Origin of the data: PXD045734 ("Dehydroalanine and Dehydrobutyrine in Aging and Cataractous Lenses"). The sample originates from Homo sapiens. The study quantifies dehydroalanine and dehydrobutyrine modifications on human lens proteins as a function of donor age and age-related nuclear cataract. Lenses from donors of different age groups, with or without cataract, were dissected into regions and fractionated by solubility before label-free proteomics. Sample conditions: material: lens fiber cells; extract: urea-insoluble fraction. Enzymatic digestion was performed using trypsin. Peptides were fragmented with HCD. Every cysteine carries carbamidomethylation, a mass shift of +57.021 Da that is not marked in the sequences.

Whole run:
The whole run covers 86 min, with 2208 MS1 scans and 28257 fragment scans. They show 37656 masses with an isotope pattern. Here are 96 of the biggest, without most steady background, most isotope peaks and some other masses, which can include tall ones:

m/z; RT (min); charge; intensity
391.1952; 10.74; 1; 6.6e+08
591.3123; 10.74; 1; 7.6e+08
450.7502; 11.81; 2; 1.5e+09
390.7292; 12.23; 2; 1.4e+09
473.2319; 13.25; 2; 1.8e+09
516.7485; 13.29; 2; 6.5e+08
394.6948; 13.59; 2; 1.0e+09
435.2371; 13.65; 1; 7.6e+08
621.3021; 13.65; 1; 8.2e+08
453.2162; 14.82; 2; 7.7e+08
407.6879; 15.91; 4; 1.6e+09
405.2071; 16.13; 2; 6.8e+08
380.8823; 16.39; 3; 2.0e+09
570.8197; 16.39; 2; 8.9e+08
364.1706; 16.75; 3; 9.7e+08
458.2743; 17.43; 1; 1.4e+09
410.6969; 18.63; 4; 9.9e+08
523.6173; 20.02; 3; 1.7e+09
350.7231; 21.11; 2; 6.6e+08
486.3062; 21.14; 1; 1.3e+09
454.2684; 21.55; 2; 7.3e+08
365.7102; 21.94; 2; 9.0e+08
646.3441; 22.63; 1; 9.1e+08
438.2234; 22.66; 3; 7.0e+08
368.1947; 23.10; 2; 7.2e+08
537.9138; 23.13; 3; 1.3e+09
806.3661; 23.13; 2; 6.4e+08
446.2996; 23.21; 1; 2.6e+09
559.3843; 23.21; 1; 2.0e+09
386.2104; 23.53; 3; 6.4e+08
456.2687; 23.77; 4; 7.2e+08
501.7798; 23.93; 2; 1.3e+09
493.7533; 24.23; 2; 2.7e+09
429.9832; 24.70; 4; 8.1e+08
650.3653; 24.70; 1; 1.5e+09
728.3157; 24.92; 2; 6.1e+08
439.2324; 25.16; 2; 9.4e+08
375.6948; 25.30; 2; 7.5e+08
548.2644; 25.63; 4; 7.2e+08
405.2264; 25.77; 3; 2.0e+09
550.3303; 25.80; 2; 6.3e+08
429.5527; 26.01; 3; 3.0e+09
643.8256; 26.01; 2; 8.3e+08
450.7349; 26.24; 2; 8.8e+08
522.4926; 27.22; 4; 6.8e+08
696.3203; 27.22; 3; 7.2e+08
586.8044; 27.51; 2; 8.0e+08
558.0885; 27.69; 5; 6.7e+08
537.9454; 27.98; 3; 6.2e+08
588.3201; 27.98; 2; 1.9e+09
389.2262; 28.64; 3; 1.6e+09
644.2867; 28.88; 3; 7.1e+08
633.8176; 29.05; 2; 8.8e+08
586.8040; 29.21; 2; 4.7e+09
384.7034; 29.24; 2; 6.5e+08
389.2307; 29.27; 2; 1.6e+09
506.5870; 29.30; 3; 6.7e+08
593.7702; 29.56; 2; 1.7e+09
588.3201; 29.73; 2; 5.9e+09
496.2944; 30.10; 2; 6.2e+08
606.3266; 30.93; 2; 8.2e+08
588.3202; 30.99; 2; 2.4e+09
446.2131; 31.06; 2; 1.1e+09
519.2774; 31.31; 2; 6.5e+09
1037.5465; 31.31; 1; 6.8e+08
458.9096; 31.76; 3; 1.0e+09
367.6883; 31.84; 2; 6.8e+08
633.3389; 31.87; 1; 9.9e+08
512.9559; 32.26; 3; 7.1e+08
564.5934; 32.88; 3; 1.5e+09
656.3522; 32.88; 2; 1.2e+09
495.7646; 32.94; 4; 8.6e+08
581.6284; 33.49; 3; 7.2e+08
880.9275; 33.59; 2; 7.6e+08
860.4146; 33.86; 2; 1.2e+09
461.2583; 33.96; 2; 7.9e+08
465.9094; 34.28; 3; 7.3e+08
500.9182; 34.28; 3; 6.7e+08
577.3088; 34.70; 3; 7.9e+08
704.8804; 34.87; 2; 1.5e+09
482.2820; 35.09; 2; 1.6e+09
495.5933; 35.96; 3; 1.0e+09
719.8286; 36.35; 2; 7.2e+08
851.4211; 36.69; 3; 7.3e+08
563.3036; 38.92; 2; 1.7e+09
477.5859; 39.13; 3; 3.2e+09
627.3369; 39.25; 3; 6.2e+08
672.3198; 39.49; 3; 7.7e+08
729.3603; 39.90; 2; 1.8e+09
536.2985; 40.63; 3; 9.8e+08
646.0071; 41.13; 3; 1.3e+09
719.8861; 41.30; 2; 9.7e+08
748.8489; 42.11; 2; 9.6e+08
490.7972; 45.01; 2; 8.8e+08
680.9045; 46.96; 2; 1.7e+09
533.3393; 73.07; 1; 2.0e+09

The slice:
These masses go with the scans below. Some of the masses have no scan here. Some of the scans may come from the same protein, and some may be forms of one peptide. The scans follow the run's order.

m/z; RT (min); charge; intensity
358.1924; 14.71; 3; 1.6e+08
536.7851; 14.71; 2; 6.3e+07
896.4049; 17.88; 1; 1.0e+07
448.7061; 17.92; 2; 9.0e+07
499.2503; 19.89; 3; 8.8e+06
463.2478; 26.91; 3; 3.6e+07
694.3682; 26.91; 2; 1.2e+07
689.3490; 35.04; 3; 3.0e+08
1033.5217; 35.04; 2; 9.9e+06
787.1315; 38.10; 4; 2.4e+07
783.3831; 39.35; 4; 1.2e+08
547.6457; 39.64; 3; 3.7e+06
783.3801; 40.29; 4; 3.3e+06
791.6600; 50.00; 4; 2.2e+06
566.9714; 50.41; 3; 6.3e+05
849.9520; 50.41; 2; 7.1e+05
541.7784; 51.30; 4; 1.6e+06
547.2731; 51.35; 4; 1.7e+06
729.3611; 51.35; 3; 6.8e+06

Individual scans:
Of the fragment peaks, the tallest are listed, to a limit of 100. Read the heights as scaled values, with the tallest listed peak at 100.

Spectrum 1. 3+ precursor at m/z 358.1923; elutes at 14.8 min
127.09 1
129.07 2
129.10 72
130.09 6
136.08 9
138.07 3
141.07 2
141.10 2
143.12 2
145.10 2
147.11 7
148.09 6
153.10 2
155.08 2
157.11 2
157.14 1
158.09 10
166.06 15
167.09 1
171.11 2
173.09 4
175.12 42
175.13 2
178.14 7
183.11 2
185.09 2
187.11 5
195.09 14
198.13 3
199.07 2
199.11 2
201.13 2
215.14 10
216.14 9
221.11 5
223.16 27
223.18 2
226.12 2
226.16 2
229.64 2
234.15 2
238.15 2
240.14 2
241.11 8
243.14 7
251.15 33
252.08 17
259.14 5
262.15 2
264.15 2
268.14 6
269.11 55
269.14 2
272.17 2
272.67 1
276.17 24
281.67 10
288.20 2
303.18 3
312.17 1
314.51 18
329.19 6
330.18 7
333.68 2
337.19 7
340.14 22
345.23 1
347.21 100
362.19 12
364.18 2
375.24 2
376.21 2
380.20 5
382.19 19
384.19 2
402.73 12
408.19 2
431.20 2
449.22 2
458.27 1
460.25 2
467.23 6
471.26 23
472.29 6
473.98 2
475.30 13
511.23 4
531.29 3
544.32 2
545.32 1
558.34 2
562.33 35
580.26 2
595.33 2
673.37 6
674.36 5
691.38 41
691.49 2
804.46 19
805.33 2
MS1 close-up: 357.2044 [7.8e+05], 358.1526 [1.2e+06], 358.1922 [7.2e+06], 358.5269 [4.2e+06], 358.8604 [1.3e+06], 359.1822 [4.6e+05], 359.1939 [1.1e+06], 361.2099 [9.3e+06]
Fragment ions: y_1 +R = 175.12; y_2 +T = 276.17; y_3 +A = 347.21; y_4 +K = 475.30; y_4^2+ = 238.15; y_5 +S = 562.33; y_5^2+ = 281.67; y_6 +E = 691.38; y_7 +L = 804.46; y_7^2+ = 402.73; y_8^2+ +H = 471.26; y_8^3+ = 314.51; b_2 +MH = 269.11; b_3 +L = 382.19; b_4 +E = 511.23; y_1-H2O = 157.11; y_1-NH3 = 158.09; y_2-NH3 = 259.14; y_3-H2O = 329.19; y_3-NH3 = 330.18; y_4-NH3 = 458.27; y_4-NH3^2+ = 229.64; y_5-H2O = 544.32; y_5-H2O^2+ = 272.67; y_6-H2O = 673.37; y_6-NH3 = 674.36; y_6-H2O^2+ = 337.19; b_3-H2O = 364.18; b_5-H2O = 580.26; a_2 = 241.11; int. AT-CO = 145.10; int. AT-H2O = 155.08; int. AT = 173.09; int. SK-H2O = 198.13; int. LE-CO = 215.14; int. SK = 216.14; int. HL-CO = 223.16; int. LE = 243.14; int. HL = 251.15; int. HLE-H2O = 362.19; int. HLE = 380.20; int. HLES = 467.23
Proposed peptide: MHLESKATR (99%)

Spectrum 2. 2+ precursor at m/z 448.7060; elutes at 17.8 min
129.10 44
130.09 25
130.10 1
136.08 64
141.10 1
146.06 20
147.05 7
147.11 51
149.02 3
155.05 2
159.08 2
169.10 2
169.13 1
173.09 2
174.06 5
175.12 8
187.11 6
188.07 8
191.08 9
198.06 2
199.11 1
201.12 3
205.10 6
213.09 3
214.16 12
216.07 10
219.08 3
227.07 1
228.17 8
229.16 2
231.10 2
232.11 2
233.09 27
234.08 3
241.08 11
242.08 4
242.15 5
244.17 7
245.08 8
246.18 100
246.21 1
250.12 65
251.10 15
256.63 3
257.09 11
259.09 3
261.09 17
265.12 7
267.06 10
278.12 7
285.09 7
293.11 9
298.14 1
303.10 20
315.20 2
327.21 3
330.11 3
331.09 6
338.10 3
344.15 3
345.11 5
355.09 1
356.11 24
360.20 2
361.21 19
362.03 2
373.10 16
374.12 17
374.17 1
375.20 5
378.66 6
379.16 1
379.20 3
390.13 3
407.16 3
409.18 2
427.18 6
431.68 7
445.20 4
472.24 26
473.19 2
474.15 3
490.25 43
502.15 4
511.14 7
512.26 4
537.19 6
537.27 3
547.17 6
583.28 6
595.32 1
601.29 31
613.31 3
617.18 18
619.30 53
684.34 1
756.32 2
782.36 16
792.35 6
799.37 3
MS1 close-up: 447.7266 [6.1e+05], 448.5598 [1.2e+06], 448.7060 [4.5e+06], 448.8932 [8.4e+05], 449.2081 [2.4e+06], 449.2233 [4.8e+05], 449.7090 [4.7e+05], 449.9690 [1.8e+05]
Fragment ions: y_1 +K = 147.11; y_2 +V = 246.18; y_3 +D = 361.21; y_4 +E = 490.25; y_5 +E = 619.30; y_6 +Y = 782.36; b_2 +NY = 278.12; b_3 +E = 407.16; y_1-H2O = 129.10; y_1-NH3 = 130.09; y_2-H2O = 228.17; y_2-NH3 = 229.16; y_4-H2O = 472.24; y_5-H2O = 601.29; b_2-NH3 = 261.09; b_3-NH3 = 390.13; a_2 = 250.12; int. ED-H2O = 227.07; int. EE-CO = 231.10; int. EE-H2O = 241.08; int. ED = 245.08; int. EE = 259.09; int. YE-CO = 265.12; int. YE = 293.11; int. EDV = 344.15; int. EED-H2O = 356.11; int. EED = 374.12; int. YEED = 537.19; Y immonium = 136.08
Proposed peptide: NYEEDVK (99%)

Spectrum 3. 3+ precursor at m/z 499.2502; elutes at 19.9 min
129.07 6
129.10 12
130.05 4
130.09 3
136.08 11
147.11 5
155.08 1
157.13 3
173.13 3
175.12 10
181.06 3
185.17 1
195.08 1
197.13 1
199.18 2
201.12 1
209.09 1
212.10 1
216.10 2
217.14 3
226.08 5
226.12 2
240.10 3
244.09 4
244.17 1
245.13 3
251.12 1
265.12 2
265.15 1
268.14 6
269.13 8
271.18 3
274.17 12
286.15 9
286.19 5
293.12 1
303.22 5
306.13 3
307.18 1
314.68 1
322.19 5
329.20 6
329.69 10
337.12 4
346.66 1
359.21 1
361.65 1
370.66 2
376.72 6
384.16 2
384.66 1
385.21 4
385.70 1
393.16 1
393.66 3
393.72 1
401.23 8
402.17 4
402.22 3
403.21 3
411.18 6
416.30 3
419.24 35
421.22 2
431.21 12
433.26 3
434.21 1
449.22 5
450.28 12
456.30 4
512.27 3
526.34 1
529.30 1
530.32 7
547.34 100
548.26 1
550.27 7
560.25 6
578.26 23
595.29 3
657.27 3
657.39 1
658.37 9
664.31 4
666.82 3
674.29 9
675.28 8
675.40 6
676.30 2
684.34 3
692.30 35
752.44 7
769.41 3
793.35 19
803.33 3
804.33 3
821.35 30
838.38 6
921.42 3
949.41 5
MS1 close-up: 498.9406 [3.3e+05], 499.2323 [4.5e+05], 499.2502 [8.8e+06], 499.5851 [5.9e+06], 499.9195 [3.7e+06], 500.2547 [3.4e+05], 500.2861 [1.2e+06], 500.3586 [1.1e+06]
Fragment ions: y_1 +K = 147.11; y_2 +R = 303.22; y_3 +F = 450.28; y_4 +P = 547.34; y_4^2+ = 274.17; y_5 +Q = 675.40; b_2 +ER = 286.15; b_3 +Y = 449.22; b_4 +E = 578.26; b_5 +N = 692.30; b_5^2+ = 346.66; b_6 +E = 821.35; b_6^2+ = 411.18; b_7 +Q = 949.41; y_1-H2O = 129.10; y_1-NH3 = 130.09; y_2-NH3 = 286.19; y_3-NH3 = 433.26; y_3-NH3^2+ = 217.14; y_5-NH3 = 658.37; y_5-NH3^2+ = 329.69; y_6-H2O^2+ = 393.72; b_2-H2O = 268.14; b_2-NH3 = 269.13; b_3-H2O = 431.21; b_4-H2O = 560.25; b_5-H2O = 674.29; b_5-NH3 = 675.28; b_6-H2O = 803.33; b_6-NH3 = 804.33; b_6-H2O^2+ = 402.17; a_3 = 421.22; a_4 = 550.27; a_5 = 664.31; a_6 = 793.35; a_7 = 921.42; int. EN-CO = 216.10; int. EN-H2O = 226.08; int. QP = 226.12; int. EN = 244.09; int. PF = 245.13; int. YE-CO = 265.12; int. YE = 293.12; int. PFR = 401.23; Y immonium = 136.08
Proposed peptide: ERYENEQPFRK (99%)

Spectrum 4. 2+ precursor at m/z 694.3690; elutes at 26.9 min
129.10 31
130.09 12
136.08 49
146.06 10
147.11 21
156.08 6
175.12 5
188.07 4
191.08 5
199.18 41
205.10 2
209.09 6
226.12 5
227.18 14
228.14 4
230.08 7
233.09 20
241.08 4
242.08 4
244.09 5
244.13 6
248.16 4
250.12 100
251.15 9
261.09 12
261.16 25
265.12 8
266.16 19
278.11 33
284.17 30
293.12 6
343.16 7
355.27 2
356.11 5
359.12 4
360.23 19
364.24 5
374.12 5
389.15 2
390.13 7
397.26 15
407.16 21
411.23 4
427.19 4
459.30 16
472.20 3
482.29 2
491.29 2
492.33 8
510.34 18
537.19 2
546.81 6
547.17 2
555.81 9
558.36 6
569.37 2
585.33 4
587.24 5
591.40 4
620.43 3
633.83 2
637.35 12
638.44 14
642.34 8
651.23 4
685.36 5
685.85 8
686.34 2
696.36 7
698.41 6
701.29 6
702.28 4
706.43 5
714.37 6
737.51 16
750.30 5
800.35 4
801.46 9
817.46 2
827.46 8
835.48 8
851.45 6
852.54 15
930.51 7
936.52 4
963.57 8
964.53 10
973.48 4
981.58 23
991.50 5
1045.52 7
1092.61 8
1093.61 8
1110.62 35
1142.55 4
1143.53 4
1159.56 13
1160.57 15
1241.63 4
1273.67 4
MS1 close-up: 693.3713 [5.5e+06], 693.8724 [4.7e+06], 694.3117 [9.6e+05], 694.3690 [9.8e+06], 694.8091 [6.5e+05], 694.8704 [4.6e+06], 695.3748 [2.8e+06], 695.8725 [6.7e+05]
Against scan 2, this peptide measures about 491.33 Da heavier. Shared peaks include scan 2's b_2, b_3 and y_1. Shifted by that mass: that scan's y_2 to 737.51 (y_6 here), y_3 to 852.54 (y_7 here), y_4 to 981.58 (y_8 here), y_5 to 1110.62 (y_9 here).
Fragment ions: y_1 +K = 147.11; y_2 +H = 284.17; y_3 +L = 397.26; y_4 +L = 510.34; y_5 +K = 638.44; y_6 +V = 737.51; y_7 +D = 852.54; y_8 +E = 981.58; y_8^2+ = 491.29; y_9 +E = 1110.62; y_9^2+ = 555.81; y_10^2+ +Y = 637.35; b_2 +NY = 278.11; b_3 +E = 407.16; b_5 +ED = 651.23; b_6 +V = 750.30; b_10 = 1241.63; y_1-H2O = 129.10; y_1-NH3 = 130.09; y_2-H2O = 266.16; y_4-H2O = 492.33; y_8-H2O = 963.57; y_8-H2O^2+ = 482.29; y_9-H2O = 1092.61; y_9-H2O^2+ = 546.81; b_2-NH3 = 261.09; b_3-H2O = 389.15; b_3-NH3 = 390.13; b_8-H2O = 973.48; a_2 = 250.12; precursor-H2O^2+ = 685.36; precursor-NH3^2+ = 685.85; int. LL-CO = 199.18; int. LL = 227.18; int. LH = 251.15; int. YE-CO = 265.12; int. YE = 293.12; int. KLL = 355.27; int. EED-H2O = 356.11; int. LLH = 364.24; int. EED = 374.12; int. YEED = 537.19; Y immonium = 136.08; y_9-H2O isotope = 1093.61
Proposed peptide: NYEEDVKLLHK (99%)

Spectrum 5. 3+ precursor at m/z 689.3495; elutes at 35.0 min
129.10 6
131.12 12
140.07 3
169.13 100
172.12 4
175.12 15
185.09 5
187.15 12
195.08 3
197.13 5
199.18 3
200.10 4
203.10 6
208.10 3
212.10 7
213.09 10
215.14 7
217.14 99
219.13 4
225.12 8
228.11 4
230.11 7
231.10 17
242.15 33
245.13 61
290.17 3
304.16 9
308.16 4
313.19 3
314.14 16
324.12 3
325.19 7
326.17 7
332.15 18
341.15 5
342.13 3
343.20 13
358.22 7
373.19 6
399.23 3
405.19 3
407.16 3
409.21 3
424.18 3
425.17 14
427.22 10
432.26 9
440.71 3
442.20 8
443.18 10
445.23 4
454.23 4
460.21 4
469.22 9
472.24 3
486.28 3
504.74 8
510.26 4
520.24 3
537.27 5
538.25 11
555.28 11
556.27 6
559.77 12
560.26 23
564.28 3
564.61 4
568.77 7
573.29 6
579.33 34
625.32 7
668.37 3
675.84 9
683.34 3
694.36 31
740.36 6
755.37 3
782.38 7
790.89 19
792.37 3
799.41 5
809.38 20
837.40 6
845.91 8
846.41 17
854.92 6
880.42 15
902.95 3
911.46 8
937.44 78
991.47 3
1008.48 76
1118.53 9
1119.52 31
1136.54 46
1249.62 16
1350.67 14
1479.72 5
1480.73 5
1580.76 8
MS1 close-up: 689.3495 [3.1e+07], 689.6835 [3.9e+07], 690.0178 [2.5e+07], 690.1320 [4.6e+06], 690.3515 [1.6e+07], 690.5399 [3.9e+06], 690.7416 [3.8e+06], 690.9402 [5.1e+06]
Fragment ions: y_1 +R = 175.12; y_2 +E = 304.16; y_3 +K = 432.26; y_4 +F = 579.33; y_4^2+ = 290.17; y_5 +D = 694.36; y_6 +D = 809.38; y_6^2+ = 405.19; y_7 +A = 880.42; y_7^2+ = 440.71; y_8 +G = 937.44; y_8^2+ = 469.22; y_9 +A = 1008.48; y_9^2+ = 504.74; y_10 +Q = 1136.54; y_10^2+ = 568.77; y_11 +I = 1249.62; y_11^2+ = 625.32; y_12 +T = 1350.67; y_12^2+ = 675.84; y_13 +E = 1479.72; y_13^2+ = 740.36; y_14 +T = 1580.76; y_14^2+ = 790.89; y_15^2+ +Q = 854.92; y_16^2+ +L = 911.46; b_2 +LM = 245.13; b_3 +L = 358.22; b_4 +Q = 486.28; y_10-H2O = 1118.53; y_10-NH3 = 1119.52; y_10-H2O^2+ = 559.77; y_10-NH3^2+ = 560.26; y_15-H2O^2+ = 845.91; y_15-NH3^2+ = 846.41; y_16-NH3^2+ = 902.95; b_7-H2O = 799.41; a_2 = 217.14; int. TI-CO = 187.15; int. TI-H2O = 197.13; int. QA = 200.10; int. TE-CO = 203.10; int. QT-H2O = 212.10; int. TE-H2O = 213.09; int. TI = 215.14; int. QT = 230.11; int. TE = 231.10; int. LQ = 242.15; int. IQA = 313.19; int. TET-H2O = 314.14; int. LQT-H2O = 325.19; int. TET = 332.15; int. LQT = 343.20; int. MLQ = 373.19; int. TETI = 445.23; int. QTET = 460.21; int. LQTE = 472.24; int. DFKE = 520.24; y_13 isotope = 1480.73
Proposed peptide: LMLQTETIQAGADDFKER (99%)

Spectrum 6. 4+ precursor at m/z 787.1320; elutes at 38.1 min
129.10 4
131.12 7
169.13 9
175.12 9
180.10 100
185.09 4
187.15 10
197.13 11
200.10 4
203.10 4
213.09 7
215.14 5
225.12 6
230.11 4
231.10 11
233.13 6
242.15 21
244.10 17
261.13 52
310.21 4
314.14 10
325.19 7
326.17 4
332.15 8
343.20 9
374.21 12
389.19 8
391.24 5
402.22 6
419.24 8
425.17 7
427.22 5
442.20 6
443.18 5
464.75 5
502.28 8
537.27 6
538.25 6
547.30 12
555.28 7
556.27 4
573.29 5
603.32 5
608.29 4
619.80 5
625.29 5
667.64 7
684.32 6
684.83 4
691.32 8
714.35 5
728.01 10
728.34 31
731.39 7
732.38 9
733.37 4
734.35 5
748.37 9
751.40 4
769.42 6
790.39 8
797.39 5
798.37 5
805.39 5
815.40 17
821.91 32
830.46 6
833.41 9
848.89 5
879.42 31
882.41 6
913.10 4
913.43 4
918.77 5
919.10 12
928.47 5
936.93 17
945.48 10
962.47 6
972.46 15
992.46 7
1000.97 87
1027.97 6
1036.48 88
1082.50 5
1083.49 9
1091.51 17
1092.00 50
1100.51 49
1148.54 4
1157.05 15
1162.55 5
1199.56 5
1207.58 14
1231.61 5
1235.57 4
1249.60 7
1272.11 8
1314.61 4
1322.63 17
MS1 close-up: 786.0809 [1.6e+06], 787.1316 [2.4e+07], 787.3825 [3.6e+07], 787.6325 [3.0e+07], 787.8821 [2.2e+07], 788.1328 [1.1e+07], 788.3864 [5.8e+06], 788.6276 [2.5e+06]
Fragment ions: y_1 +R = 175.12; y_3 +PF = 419.24; y_4 +Q = 547.30; y_6 +NE = 790.39; y_8 +YE = 1082.50; y_9^2+ +R = 619.80; y_10^2+ +E = 684.32; y_11^2+ +K = 748.37; y_12^2+ +F = 821.91; y_13^2+ +D = 879.42; y_14^2+ +D = 936.93; y_15^2+ +A = 972.46; y_16^2+ +G = 1000.97; y_16^3+ = 667.64; y_17^2+ +A = 1036.48; y_17^3+ = 691.32; y_18^2+ +Q = 1100.51; y_19^2+ +I = 1157.05; y_20^2+ +T = 1207.58; y_20^3+ = 805.39; y_21^2+ +E = 1272.11; y_22^2+ +T = 1322.63; y_24^3+ +LQ = 962.47; b_2 +LM[+15.9949] = 261.13; b_3 +L = 374.21; b_4 +Q = 502.28; b_5 +T = 603.32; b_7 +ET = 833.41; y_3-NH3 = 402.22; y_16-NH3^2+ = 992.46; y_17-NH3^2+ = 1027.97; y_18-H2O^2+ = 1091.51; y_18-NH3^2+ = 1092.00; y_19-NH3^2+ = 1148.54; b_2-CH4SO = 197.13; b_3-CH4SO = 310.21; b_6-H2O = 714.35; b_7-CH4SO = 769.42; b_7-H2O = 815.40; a_2 = 233.13; int. TI-CO = 187.15; int. QA = 200.10; int. TE-CO = 203.10; int. TE-H2O = 213.09; int. TI = 215.14; int. QT = 230.11; int. TE = 231.10; int. LQ = 242.15; int. TET-H2O = 314.14; int. LQT-H2O = 325.19; int. TET = 332.15; int. LQT = 343.20; int. M[+15.9949]LQ = 389.19
Proposed peptide: LM[+15.9949]LQTETIQAGADDFKERYENEQPFR (99%)

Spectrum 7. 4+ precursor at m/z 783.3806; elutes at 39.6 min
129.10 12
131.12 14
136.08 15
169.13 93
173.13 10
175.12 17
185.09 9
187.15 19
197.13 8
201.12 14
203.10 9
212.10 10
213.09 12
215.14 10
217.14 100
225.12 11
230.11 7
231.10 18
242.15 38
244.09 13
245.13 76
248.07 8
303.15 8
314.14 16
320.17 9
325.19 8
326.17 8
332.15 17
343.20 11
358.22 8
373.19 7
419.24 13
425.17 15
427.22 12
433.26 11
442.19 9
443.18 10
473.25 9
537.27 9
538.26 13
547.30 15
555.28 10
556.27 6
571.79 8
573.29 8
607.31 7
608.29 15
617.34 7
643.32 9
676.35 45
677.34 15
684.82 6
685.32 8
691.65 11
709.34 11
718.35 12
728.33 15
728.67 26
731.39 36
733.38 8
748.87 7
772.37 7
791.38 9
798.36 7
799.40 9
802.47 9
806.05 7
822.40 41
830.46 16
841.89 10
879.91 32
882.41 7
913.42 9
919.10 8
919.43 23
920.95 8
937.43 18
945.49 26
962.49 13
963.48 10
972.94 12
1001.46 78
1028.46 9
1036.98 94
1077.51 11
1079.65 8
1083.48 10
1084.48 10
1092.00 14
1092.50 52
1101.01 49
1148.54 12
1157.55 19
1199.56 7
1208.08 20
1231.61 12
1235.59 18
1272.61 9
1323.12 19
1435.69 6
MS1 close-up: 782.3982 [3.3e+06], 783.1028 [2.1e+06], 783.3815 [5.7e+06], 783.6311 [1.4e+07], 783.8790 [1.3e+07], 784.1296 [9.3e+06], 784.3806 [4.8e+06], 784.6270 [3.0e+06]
Relative to scan 6, this peptide measures about 15.01 Da lighter. Recurring here: scan 6's y_1, y_3 and y_4.
Fragment ions: y_1 +R = 175.12; y_3 +PF = 419.24; y_4 +Q = 547.30; y_5 +E = 676.35; y_6 +N[+0.9840] = 791.38; y_8 +YE = 1083.48; y_10^2+ +ER = 684.82; y_11^2+ +K = 748.87; y_12^2+ +F = 822.40; y_13^2+ +D = 879.91; y_14^2+ +D = 937.43; y_15^2+ +A = 972.94; y_16^2+ +G = 1001.46; y_17^2+ +A = 1036.98; y_17^3+ = 691.65; y_18^2+ +Q = 1101.01; y_19^2+ +I = 1157.55; y_20^2+ +T = 1208.08; y_21^2+ +E = 1272.61; y_22^2+ +T = 1323.12; y_22^3+ = 882.41; b_2 +LM = 245.13; b_3 +L = 358.22; y_17-NH3^2+ = 1028.46; y_18-H2O^2+ = 1092.00; y_18-NH3^2+ = 1092.50; y_19-H2O^2+ = 1148.54; y_20-NH3^2+ = 1199.56; b_7-H2O = 799.40; a_2 = 217.14; int. TI-CO = 187.15; int. TI-H2O = 197.13; int. TE-CO = 203.10; int. QT-H2O = 212.10; int. TE-H2O = 213.09; int. TI = 215.14; int. QT = 230.11; int. TE = 231.10; int. LQ = 242.15; int. GAD = 244.09; int. TET-H2O = 314.14; int. RY = 320.17; int. LQT-H2O = 325.19; int. TET = 332.15; int. LQT = 343.20; int. MLQ = 373.19; Y immonium = 136.08; y_10^2+ isotope = 685.32; y_8 isotope = 1084.48
Proposed peptide: LMLQTETIQAGADDFKERYEN[+0.9840]EQPFR (98%)

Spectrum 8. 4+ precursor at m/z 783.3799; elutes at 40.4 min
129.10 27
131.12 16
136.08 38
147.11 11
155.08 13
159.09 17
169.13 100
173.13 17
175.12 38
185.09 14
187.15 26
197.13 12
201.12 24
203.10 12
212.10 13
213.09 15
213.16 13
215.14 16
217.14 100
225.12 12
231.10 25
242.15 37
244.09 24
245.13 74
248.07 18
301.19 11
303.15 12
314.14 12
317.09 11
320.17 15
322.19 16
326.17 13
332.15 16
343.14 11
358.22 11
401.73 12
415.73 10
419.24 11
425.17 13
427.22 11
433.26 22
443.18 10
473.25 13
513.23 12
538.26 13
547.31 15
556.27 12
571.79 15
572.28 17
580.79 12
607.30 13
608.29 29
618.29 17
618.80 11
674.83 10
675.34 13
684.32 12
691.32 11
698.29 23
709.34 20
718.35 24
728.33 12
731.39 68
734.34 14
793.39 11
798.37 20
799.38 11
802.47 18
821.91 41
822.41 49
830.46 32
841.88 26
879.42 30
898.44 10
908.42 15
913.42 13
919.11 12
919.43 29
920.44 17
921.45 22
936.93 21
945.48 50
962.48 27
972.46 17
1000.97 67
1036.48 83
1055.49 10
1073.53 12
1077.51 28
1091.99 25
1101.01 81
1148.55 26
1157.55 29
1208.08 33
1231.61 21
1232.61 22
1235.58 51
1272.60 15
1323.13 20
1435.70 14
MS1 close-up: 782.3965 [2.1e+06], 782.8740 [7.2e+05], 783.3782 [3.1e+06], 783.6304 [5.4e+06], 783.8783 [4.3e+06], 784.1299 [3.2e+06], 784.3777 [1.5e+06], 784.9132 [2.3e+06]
Same precursor as scan 7. A modification may sit on another residue here, which would move the fragments between the two sites. Recurring here: that scan's y_1, y_3, y_4, y_18^2+, y_19^2+, y_20^2+, y_21^2+ and y_22^2+.
Fragment ions: y_1 +R = 175.12; y_2 +F = 322.19; y_3 +P = 419.24; y_4 +Q = 547.31; y_7 +ENE = 919.43; y_10^2+ +ERY = 684.32; y_12^2+ +FK = 821.91; y_13^2+ +D = 879.42; y_14^2+ +D = 936.93; y_15^2+ +A = 972.46; y_16^2+ +G = 1000.97; y_17^2+ +A = 1036.48; y_17^3+ = 691.32; y_18^2+ +Q[+0.9840] = 1101.01; y_18^3+ = 734.34; y_19^2+ +I = 1157.55; y_20^2+ +T = 1208.08; y_21^2+ +E = 1272.60; y_22^2+ +T = 1323.13; b_2 +LM = 245.13; b_3 +L = 358.22; y_18-H2O^2+ = 1091.99; y_19-H2O^2+ = 1148.55; a_2 = 217.14; int. GAD = 244.09; int. TET-H2O = 314.14; int. TET = 332.15; Y immonium = 136.08; y_12^2+ isotope = 822.41
Proposed peptide: LMLQTETIQ[+0.9840]AGADDFKERYENEQPFR (99%)

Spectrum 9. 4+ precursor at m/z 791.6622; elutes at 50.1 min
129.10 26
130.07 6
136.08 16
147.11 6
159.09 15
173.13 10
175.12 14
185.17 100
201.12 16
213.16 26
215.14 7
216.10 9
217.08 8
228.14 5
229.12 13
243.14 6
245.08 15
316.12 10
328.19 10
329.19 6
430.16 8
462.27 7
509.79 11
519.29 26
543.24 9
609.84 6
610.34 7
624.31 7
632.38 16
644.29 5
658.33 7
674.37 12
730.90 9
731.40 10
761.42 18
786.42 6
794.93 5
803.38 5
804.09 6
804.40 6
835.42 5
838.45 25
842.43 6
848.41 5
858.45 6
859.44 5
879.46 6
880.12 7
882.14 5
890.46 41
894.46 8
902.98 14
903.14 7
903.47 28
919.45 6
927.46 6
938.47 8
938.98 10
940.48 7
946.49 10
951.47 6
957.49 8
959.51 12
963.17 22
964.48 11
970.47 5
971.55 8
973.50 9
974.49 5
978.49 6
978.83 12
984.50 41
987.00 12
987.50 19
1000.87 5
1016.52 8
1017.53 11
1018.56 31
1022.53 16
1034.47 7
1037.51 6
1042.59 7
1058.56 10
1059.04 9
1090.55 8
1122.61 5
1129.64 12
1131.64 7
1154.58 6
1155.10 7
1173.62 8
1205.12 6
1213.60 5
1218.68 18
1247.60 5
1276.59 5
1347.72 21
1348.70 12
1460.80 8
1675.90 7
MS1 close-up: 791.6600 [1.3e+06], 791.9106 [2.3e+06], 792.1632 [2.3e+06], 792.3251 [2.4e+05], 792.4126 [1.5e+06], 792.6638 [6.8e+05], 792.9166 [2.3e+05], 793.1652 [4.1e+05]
Fragment ions: y_1 +R = 175.12; y_4 +SLS = 462.27; y_5 +G = 519.29; y_6 +L = 632.38; y_7 +E = 761.42; y_8 +E = 890.46; y_9 +K = 1018.56; y_9^2+ = 509.79; y_10 +L = 1131.64; y_11 +S = 1218.68; y_11^2+ = 609.84; y_12 +E = 1347.72; y_12^2+ = 674.37; y_13 +I = 1460.80; y_13^2+ = 730.90; y_14^2+ +Q = 794.93; y_15 +S = 1675.90; y_15^2+ = 838.45; y_16^2+ +E = 902.98; y_17^2+ +L = 959.51; y_19^2+ +M[+15.9949]D = 1090.55; y_20^2+ +K = 1154.58; y_21^2+ +T = 1205.12; y_23^3+ +NL = 879.46; y_24^3+ +A = 903.14; y_26^3+ +DE = 984.50; b_2 +VI = 213.16; b_3 +D = 328.19; y_14-NH3^2+ = 786.42; y_16-NH3^2+ = 894.46; b_6-H2O = 624.31; b_17-H2O^2+ = 964.48; a_2 = 185.17; int. SL-CO = 173.13; int. SL = 201.12; int. LT = 215.14; int. SQ = 216.10; int. ES = 217.08; int. NL = 228.14; int. ID = 229.12; int. LE = 243.14; int. DE = 245.08; int. DEA = 316.12; int. NLT = 329.19; int. DEAN = 430.16; y_11^2+ isotope = 610.34; y_13^2+ isotope = 731.40
Proposed peptide: VIDEANLTKM[+15.9949]DLESQIESLKEELGSLSR (99%)

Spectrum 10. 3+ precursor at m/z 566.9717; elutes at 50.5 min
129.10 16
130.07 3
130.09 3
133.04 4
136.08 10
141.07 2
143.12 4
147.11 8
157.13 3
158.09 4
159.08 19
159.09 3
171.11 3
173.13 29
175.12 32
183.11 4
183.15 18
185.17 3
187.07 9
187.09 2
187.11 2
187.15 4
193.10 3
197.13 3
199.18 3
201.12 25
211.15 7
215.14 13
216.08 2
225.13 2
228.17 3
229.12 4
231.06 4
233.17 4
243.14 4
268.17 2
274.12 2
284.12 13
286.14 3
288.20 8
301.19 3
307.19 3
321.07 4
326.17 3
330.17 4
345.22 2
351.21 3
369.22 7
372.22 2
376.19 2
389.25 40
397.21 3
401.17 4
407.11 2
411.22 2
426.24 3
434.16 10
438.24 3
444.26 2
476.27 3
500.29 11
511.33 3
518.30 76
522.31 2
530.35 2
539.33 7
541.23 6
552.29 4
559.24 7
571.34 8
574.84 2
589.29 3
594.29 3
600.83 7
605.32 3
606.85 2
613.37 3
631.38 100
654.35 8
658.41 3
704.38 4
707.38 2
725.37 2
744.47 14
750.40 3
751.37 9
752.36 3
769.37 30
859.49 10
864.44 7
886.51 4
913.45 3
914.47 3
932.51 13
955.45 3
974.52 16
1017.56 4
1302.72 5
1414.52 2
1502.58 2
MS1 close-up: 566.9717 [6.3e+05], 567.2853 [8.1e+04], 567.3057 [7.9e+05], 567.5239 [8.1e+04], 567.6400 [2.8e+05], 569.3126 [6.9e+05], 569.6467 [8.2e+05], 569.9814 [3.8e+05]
Fragment ions: y_1 +R = 175.12; y_2 +I = 288.20; y_3 +T = 389.25; y_4 +E = 518.30; y_5 +L = 631.38; y_6 +I = 744.47; y_7 +D = 859.49; y_8 +D = 974.52; b_2 +DA = 187.07; b_3 +P = 284.12; b_4 +I = 397.21; b_10 = 955.45; y_1-NH3 = 158.09; y_3-NH3 = 372.22; y_4-H2O = 500.29; y_5-H2O = 613.37; y_5-H2O^2+ = 307.19; b_7-H2O = 594.29; b_8-H2O = 707.38; a_2 = 159.08; a_4 = 369.22; int. IG-CO = 143.12; int. IG = 171.11; int. PI-CO = 183.15; int. TI-CO = 187.15; int. TI-H2O = 197.13; int. LD-CO = 201.12; int. PI = 211.15; int. TI = 215.14; int. LE-H2O = 225.13; int. LD = 229.12; int. DD = 231.06; int. LE = 243.14; int. PIG = 268.17; int. GLD = 286.14; int. GLDD = 401.17
Proposed peptide: DAPIGTGLDDILETIR (99%)

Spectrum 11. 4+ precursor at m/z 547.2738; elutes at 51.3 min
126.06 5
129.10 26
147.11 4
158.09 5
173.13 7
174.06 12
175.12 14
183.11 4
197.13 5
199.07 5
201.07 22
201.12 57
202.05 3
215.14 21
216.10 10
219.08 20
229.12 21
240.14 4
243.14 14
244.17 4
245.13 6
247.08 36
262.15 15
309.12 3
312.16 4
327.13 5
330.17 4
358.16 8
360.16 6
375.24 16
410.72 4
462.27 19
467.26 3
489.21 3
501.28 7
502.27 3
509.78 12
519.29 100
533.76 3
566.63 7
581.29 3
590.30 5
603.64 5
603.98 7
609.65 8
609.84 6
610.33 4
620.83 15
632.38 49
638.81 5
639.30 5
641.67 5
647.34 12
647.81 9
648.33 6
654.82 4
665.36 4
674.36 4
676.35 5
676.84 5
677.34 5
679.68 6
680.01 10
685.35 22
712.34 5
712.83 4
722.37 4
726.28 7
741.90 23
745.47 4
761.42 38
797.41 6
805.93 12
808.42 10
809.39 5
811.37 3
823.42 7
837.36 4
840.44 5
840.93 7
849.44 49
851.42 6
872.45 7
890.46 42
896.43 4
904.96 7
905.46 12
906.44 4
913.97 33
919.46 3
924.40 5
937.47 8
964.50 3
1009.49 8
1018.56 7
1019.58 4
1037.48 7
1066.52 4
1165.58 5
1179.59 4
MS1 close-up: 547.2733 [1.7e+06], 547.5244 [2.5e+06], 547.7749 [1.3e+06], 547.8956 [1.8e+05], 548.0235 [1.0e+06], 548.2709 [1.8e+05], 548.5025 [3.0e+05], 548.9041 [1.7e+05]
Relative to scan 9, the neutral mass is about 977.55 Da lighter. The peaks in common include that scan's y_4, y_5, y_6, y_7, y_8, y_9, y_9^2+ and y_11^2+.
Fragment ions: y_1 +R = 175.12; y_2 +S = 262.15; y_3 +L = 375.24; y_4 +S = 462.27; y_5 +G = 519.29; y_6 +L = 632.38; y_7 +E = 761.42; y_8 +E = 890.46; y_9 +K = 1018.56; y_9^2+ = 509.78; y_11^2+ +SL = 609.84; y_12^2+ +E[+21.9819] = 685.35; y_13^2+ +I = 741.90; y_14^2+ +Q = 805.93; y_15^2+ +S = 849.44; y_15^3+ = 566.63; y_16^2+ +E = 913.97; y_16^3+ = 609.65; y_17^3+ +L = 647.34; b_2 +MD = 247.08; b_3 +L = 360.16; b_4 +E = 489.21; y_1-NH3 = 158.09; y_2-NH3 = 245.13; y_5-H2O = 501.28; y_8-H2O = 872.45; y_12-H2O^2+ = 676.35; y_12-NH3^2+ = 676.84; y_14-NH3^2+ = 797.41; y_15-H2O^2+ = 840.44; y_15-NH3^2+ = 840.93; y_16-H2O^2+ = 904.96; y_16-NH3^2+ = 905.46; a_2 = 219.08; int. SL-CO = 173.13; int. SL-H2O = 183.11; int. SL = 201.12; int. LE-CO = 215.14; int. SQ = 216.10; int. DL = 229.12; int. LE = 243.14; int. LES-H2O = 312.16; int. LES = 330.17; int. DLE = 358.16; y_12-NH3^2+ isotope = 677.34
Proposed peptide: MDLESQIESLKEELGSLSR + a sodium ion in place of a proton (+21.982 Da) (site open) (90%)

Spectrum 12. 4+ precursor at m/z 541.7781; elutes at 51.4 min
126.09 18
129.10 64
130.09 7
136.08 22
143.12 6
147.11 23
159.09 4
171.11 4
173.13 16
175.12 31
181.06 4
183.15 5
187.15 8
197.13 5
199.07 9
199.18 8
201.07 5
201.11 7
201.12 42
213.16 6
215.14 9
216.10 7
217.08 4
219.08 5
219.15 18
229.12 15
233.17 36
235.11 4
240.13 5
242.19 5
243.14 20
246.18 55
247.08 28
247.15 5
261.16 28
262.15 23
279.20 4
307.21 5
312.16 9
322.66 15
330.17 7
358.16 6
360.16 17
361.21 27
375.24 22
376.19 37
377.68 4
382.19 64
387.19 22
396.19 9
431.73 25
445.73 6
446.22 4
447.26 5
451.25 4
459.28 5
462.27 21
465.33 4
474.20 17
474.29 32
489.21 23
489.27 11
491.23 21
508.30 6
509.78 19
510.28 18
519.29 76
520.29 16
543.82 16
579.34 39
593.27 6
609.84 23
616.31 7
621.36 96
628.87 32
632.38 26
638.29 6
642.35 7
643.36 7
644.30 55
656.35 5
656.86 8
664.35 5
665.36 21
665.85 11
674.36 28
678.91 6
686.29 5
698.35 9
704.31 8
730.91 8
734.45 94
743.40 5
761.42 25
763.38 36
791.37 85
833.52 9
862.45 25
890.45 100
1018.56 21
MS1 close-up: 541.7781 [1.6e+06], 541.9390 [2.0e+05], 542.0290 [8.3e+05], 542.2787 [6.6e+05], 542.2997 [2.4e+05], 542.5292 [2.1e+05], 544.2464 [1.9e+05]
Against scan 11, this peptide measures about 21.98 Da lighter. The peaks in common include scan 11's y_4, y_5, y_6, y_7, y_8, y_9, y_9^2+ and y_11^2+. Moved by the same mass, divided by the ion's charge: that scan's y_12^2+ to 674.36, y_13^2+ to 730.91.
Fragment ions: y_1 +R = 175.12; y_2 +S = 262.15; y_3 +L = 375.24; y_4 +S = 462.27; y_5 +G = 519.29; y_6 +L = 632.38; y_7 +E = 761.42; y_8 +E = 890.45; y_8^2+ = 445.73; y_9 +K = 1018.56; y_9^2+ = 509.78; y_11^2+ +SL = 609.84; y_12^2+ +E = 674.36; y_13^2+ +I = 730.91; b_2 +MD = 247.08; b_3 +L = 360.16; b_4 +E = 489.21; b_6 +SQ = 704.31; y_7-H2O = 743.40; y_12-H2O^2+ = 665.36; y_12-NH3^2+ = 665.85; b_6-H2O = 686.29; a_2 = 219.08; int. LES-H2O = 312.16; int. LES = 330.17; int. DLE = 358.16; int. KEE = 387.19
Proposed peptide: MDLESQIESLKEELGSLSR (99%)

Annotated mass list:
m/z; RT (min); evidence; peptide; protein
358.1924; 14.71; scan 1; MHLESKATR; BFSP2
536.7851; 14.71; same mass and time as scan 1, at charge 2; MHLESKATR; BFSP2
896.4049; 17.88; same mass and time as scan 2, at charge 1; NYEEDVK; BFSP2
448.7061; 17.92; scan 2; NYEEDVK; BFSP2
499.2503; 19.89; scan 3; ERYENEQPFRK; BFSP2
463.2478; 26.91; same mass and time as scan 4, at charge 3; NYEEDVKLLHK; BFSP2
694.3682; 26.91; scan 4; NYEEDVKLLHK; BFSP2
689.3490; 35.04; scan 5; LMLQTETIQAGADDFKER; BFSP2
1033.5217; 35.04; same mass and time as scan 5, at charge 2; LMLQTETIQAGADDFKER; BFSP2
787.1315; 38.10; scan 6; LM[+15.9949]LQTETIQAGADDFKERYENEQPFR; BFSP2
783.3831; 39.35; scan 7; LMLQTETIQAGADDFKERYEN[+0.9840]EQPFR; BFSP2
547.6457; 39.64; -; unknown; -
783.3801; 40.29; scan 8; LMLQTETIQ[+0.9840]AGADDFKERYENEQPFR; BFSP2
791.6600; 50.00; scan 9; VIDEANLTKM[+15.9949]DLESQIESLKEELGSLSR; BFSP2
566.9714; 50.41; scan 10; DAPIGTGLDDILETIR; BFSP2
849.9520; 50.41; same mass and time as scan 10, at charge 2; DAPIGTGLDDILETIR; BFSP2
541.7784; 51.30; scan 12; MDLESQIESLKEELGSLSR; BFSP2
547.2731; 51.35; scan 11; MDLESQIESLKEELGSLSR + a sodium ion in place of a proton (+21.982 Da) (site open); BFSP2
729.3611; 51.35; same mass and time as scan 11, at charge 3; MDLESQIESLKEELGSLSR, carrying a sodium ion in place of a proton (+21.982 Da) at an undetermined site; BFSP2

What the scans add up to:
- Scans 1, 2, 3, 4, 5, 6, 7, 8, 9, 10, 11 and 12: 9 peptides of Phakinin (BFSP2, Q13515). These scans cover residues 138-146, 174-200, 212-250 and 261-276 of its 415 residues.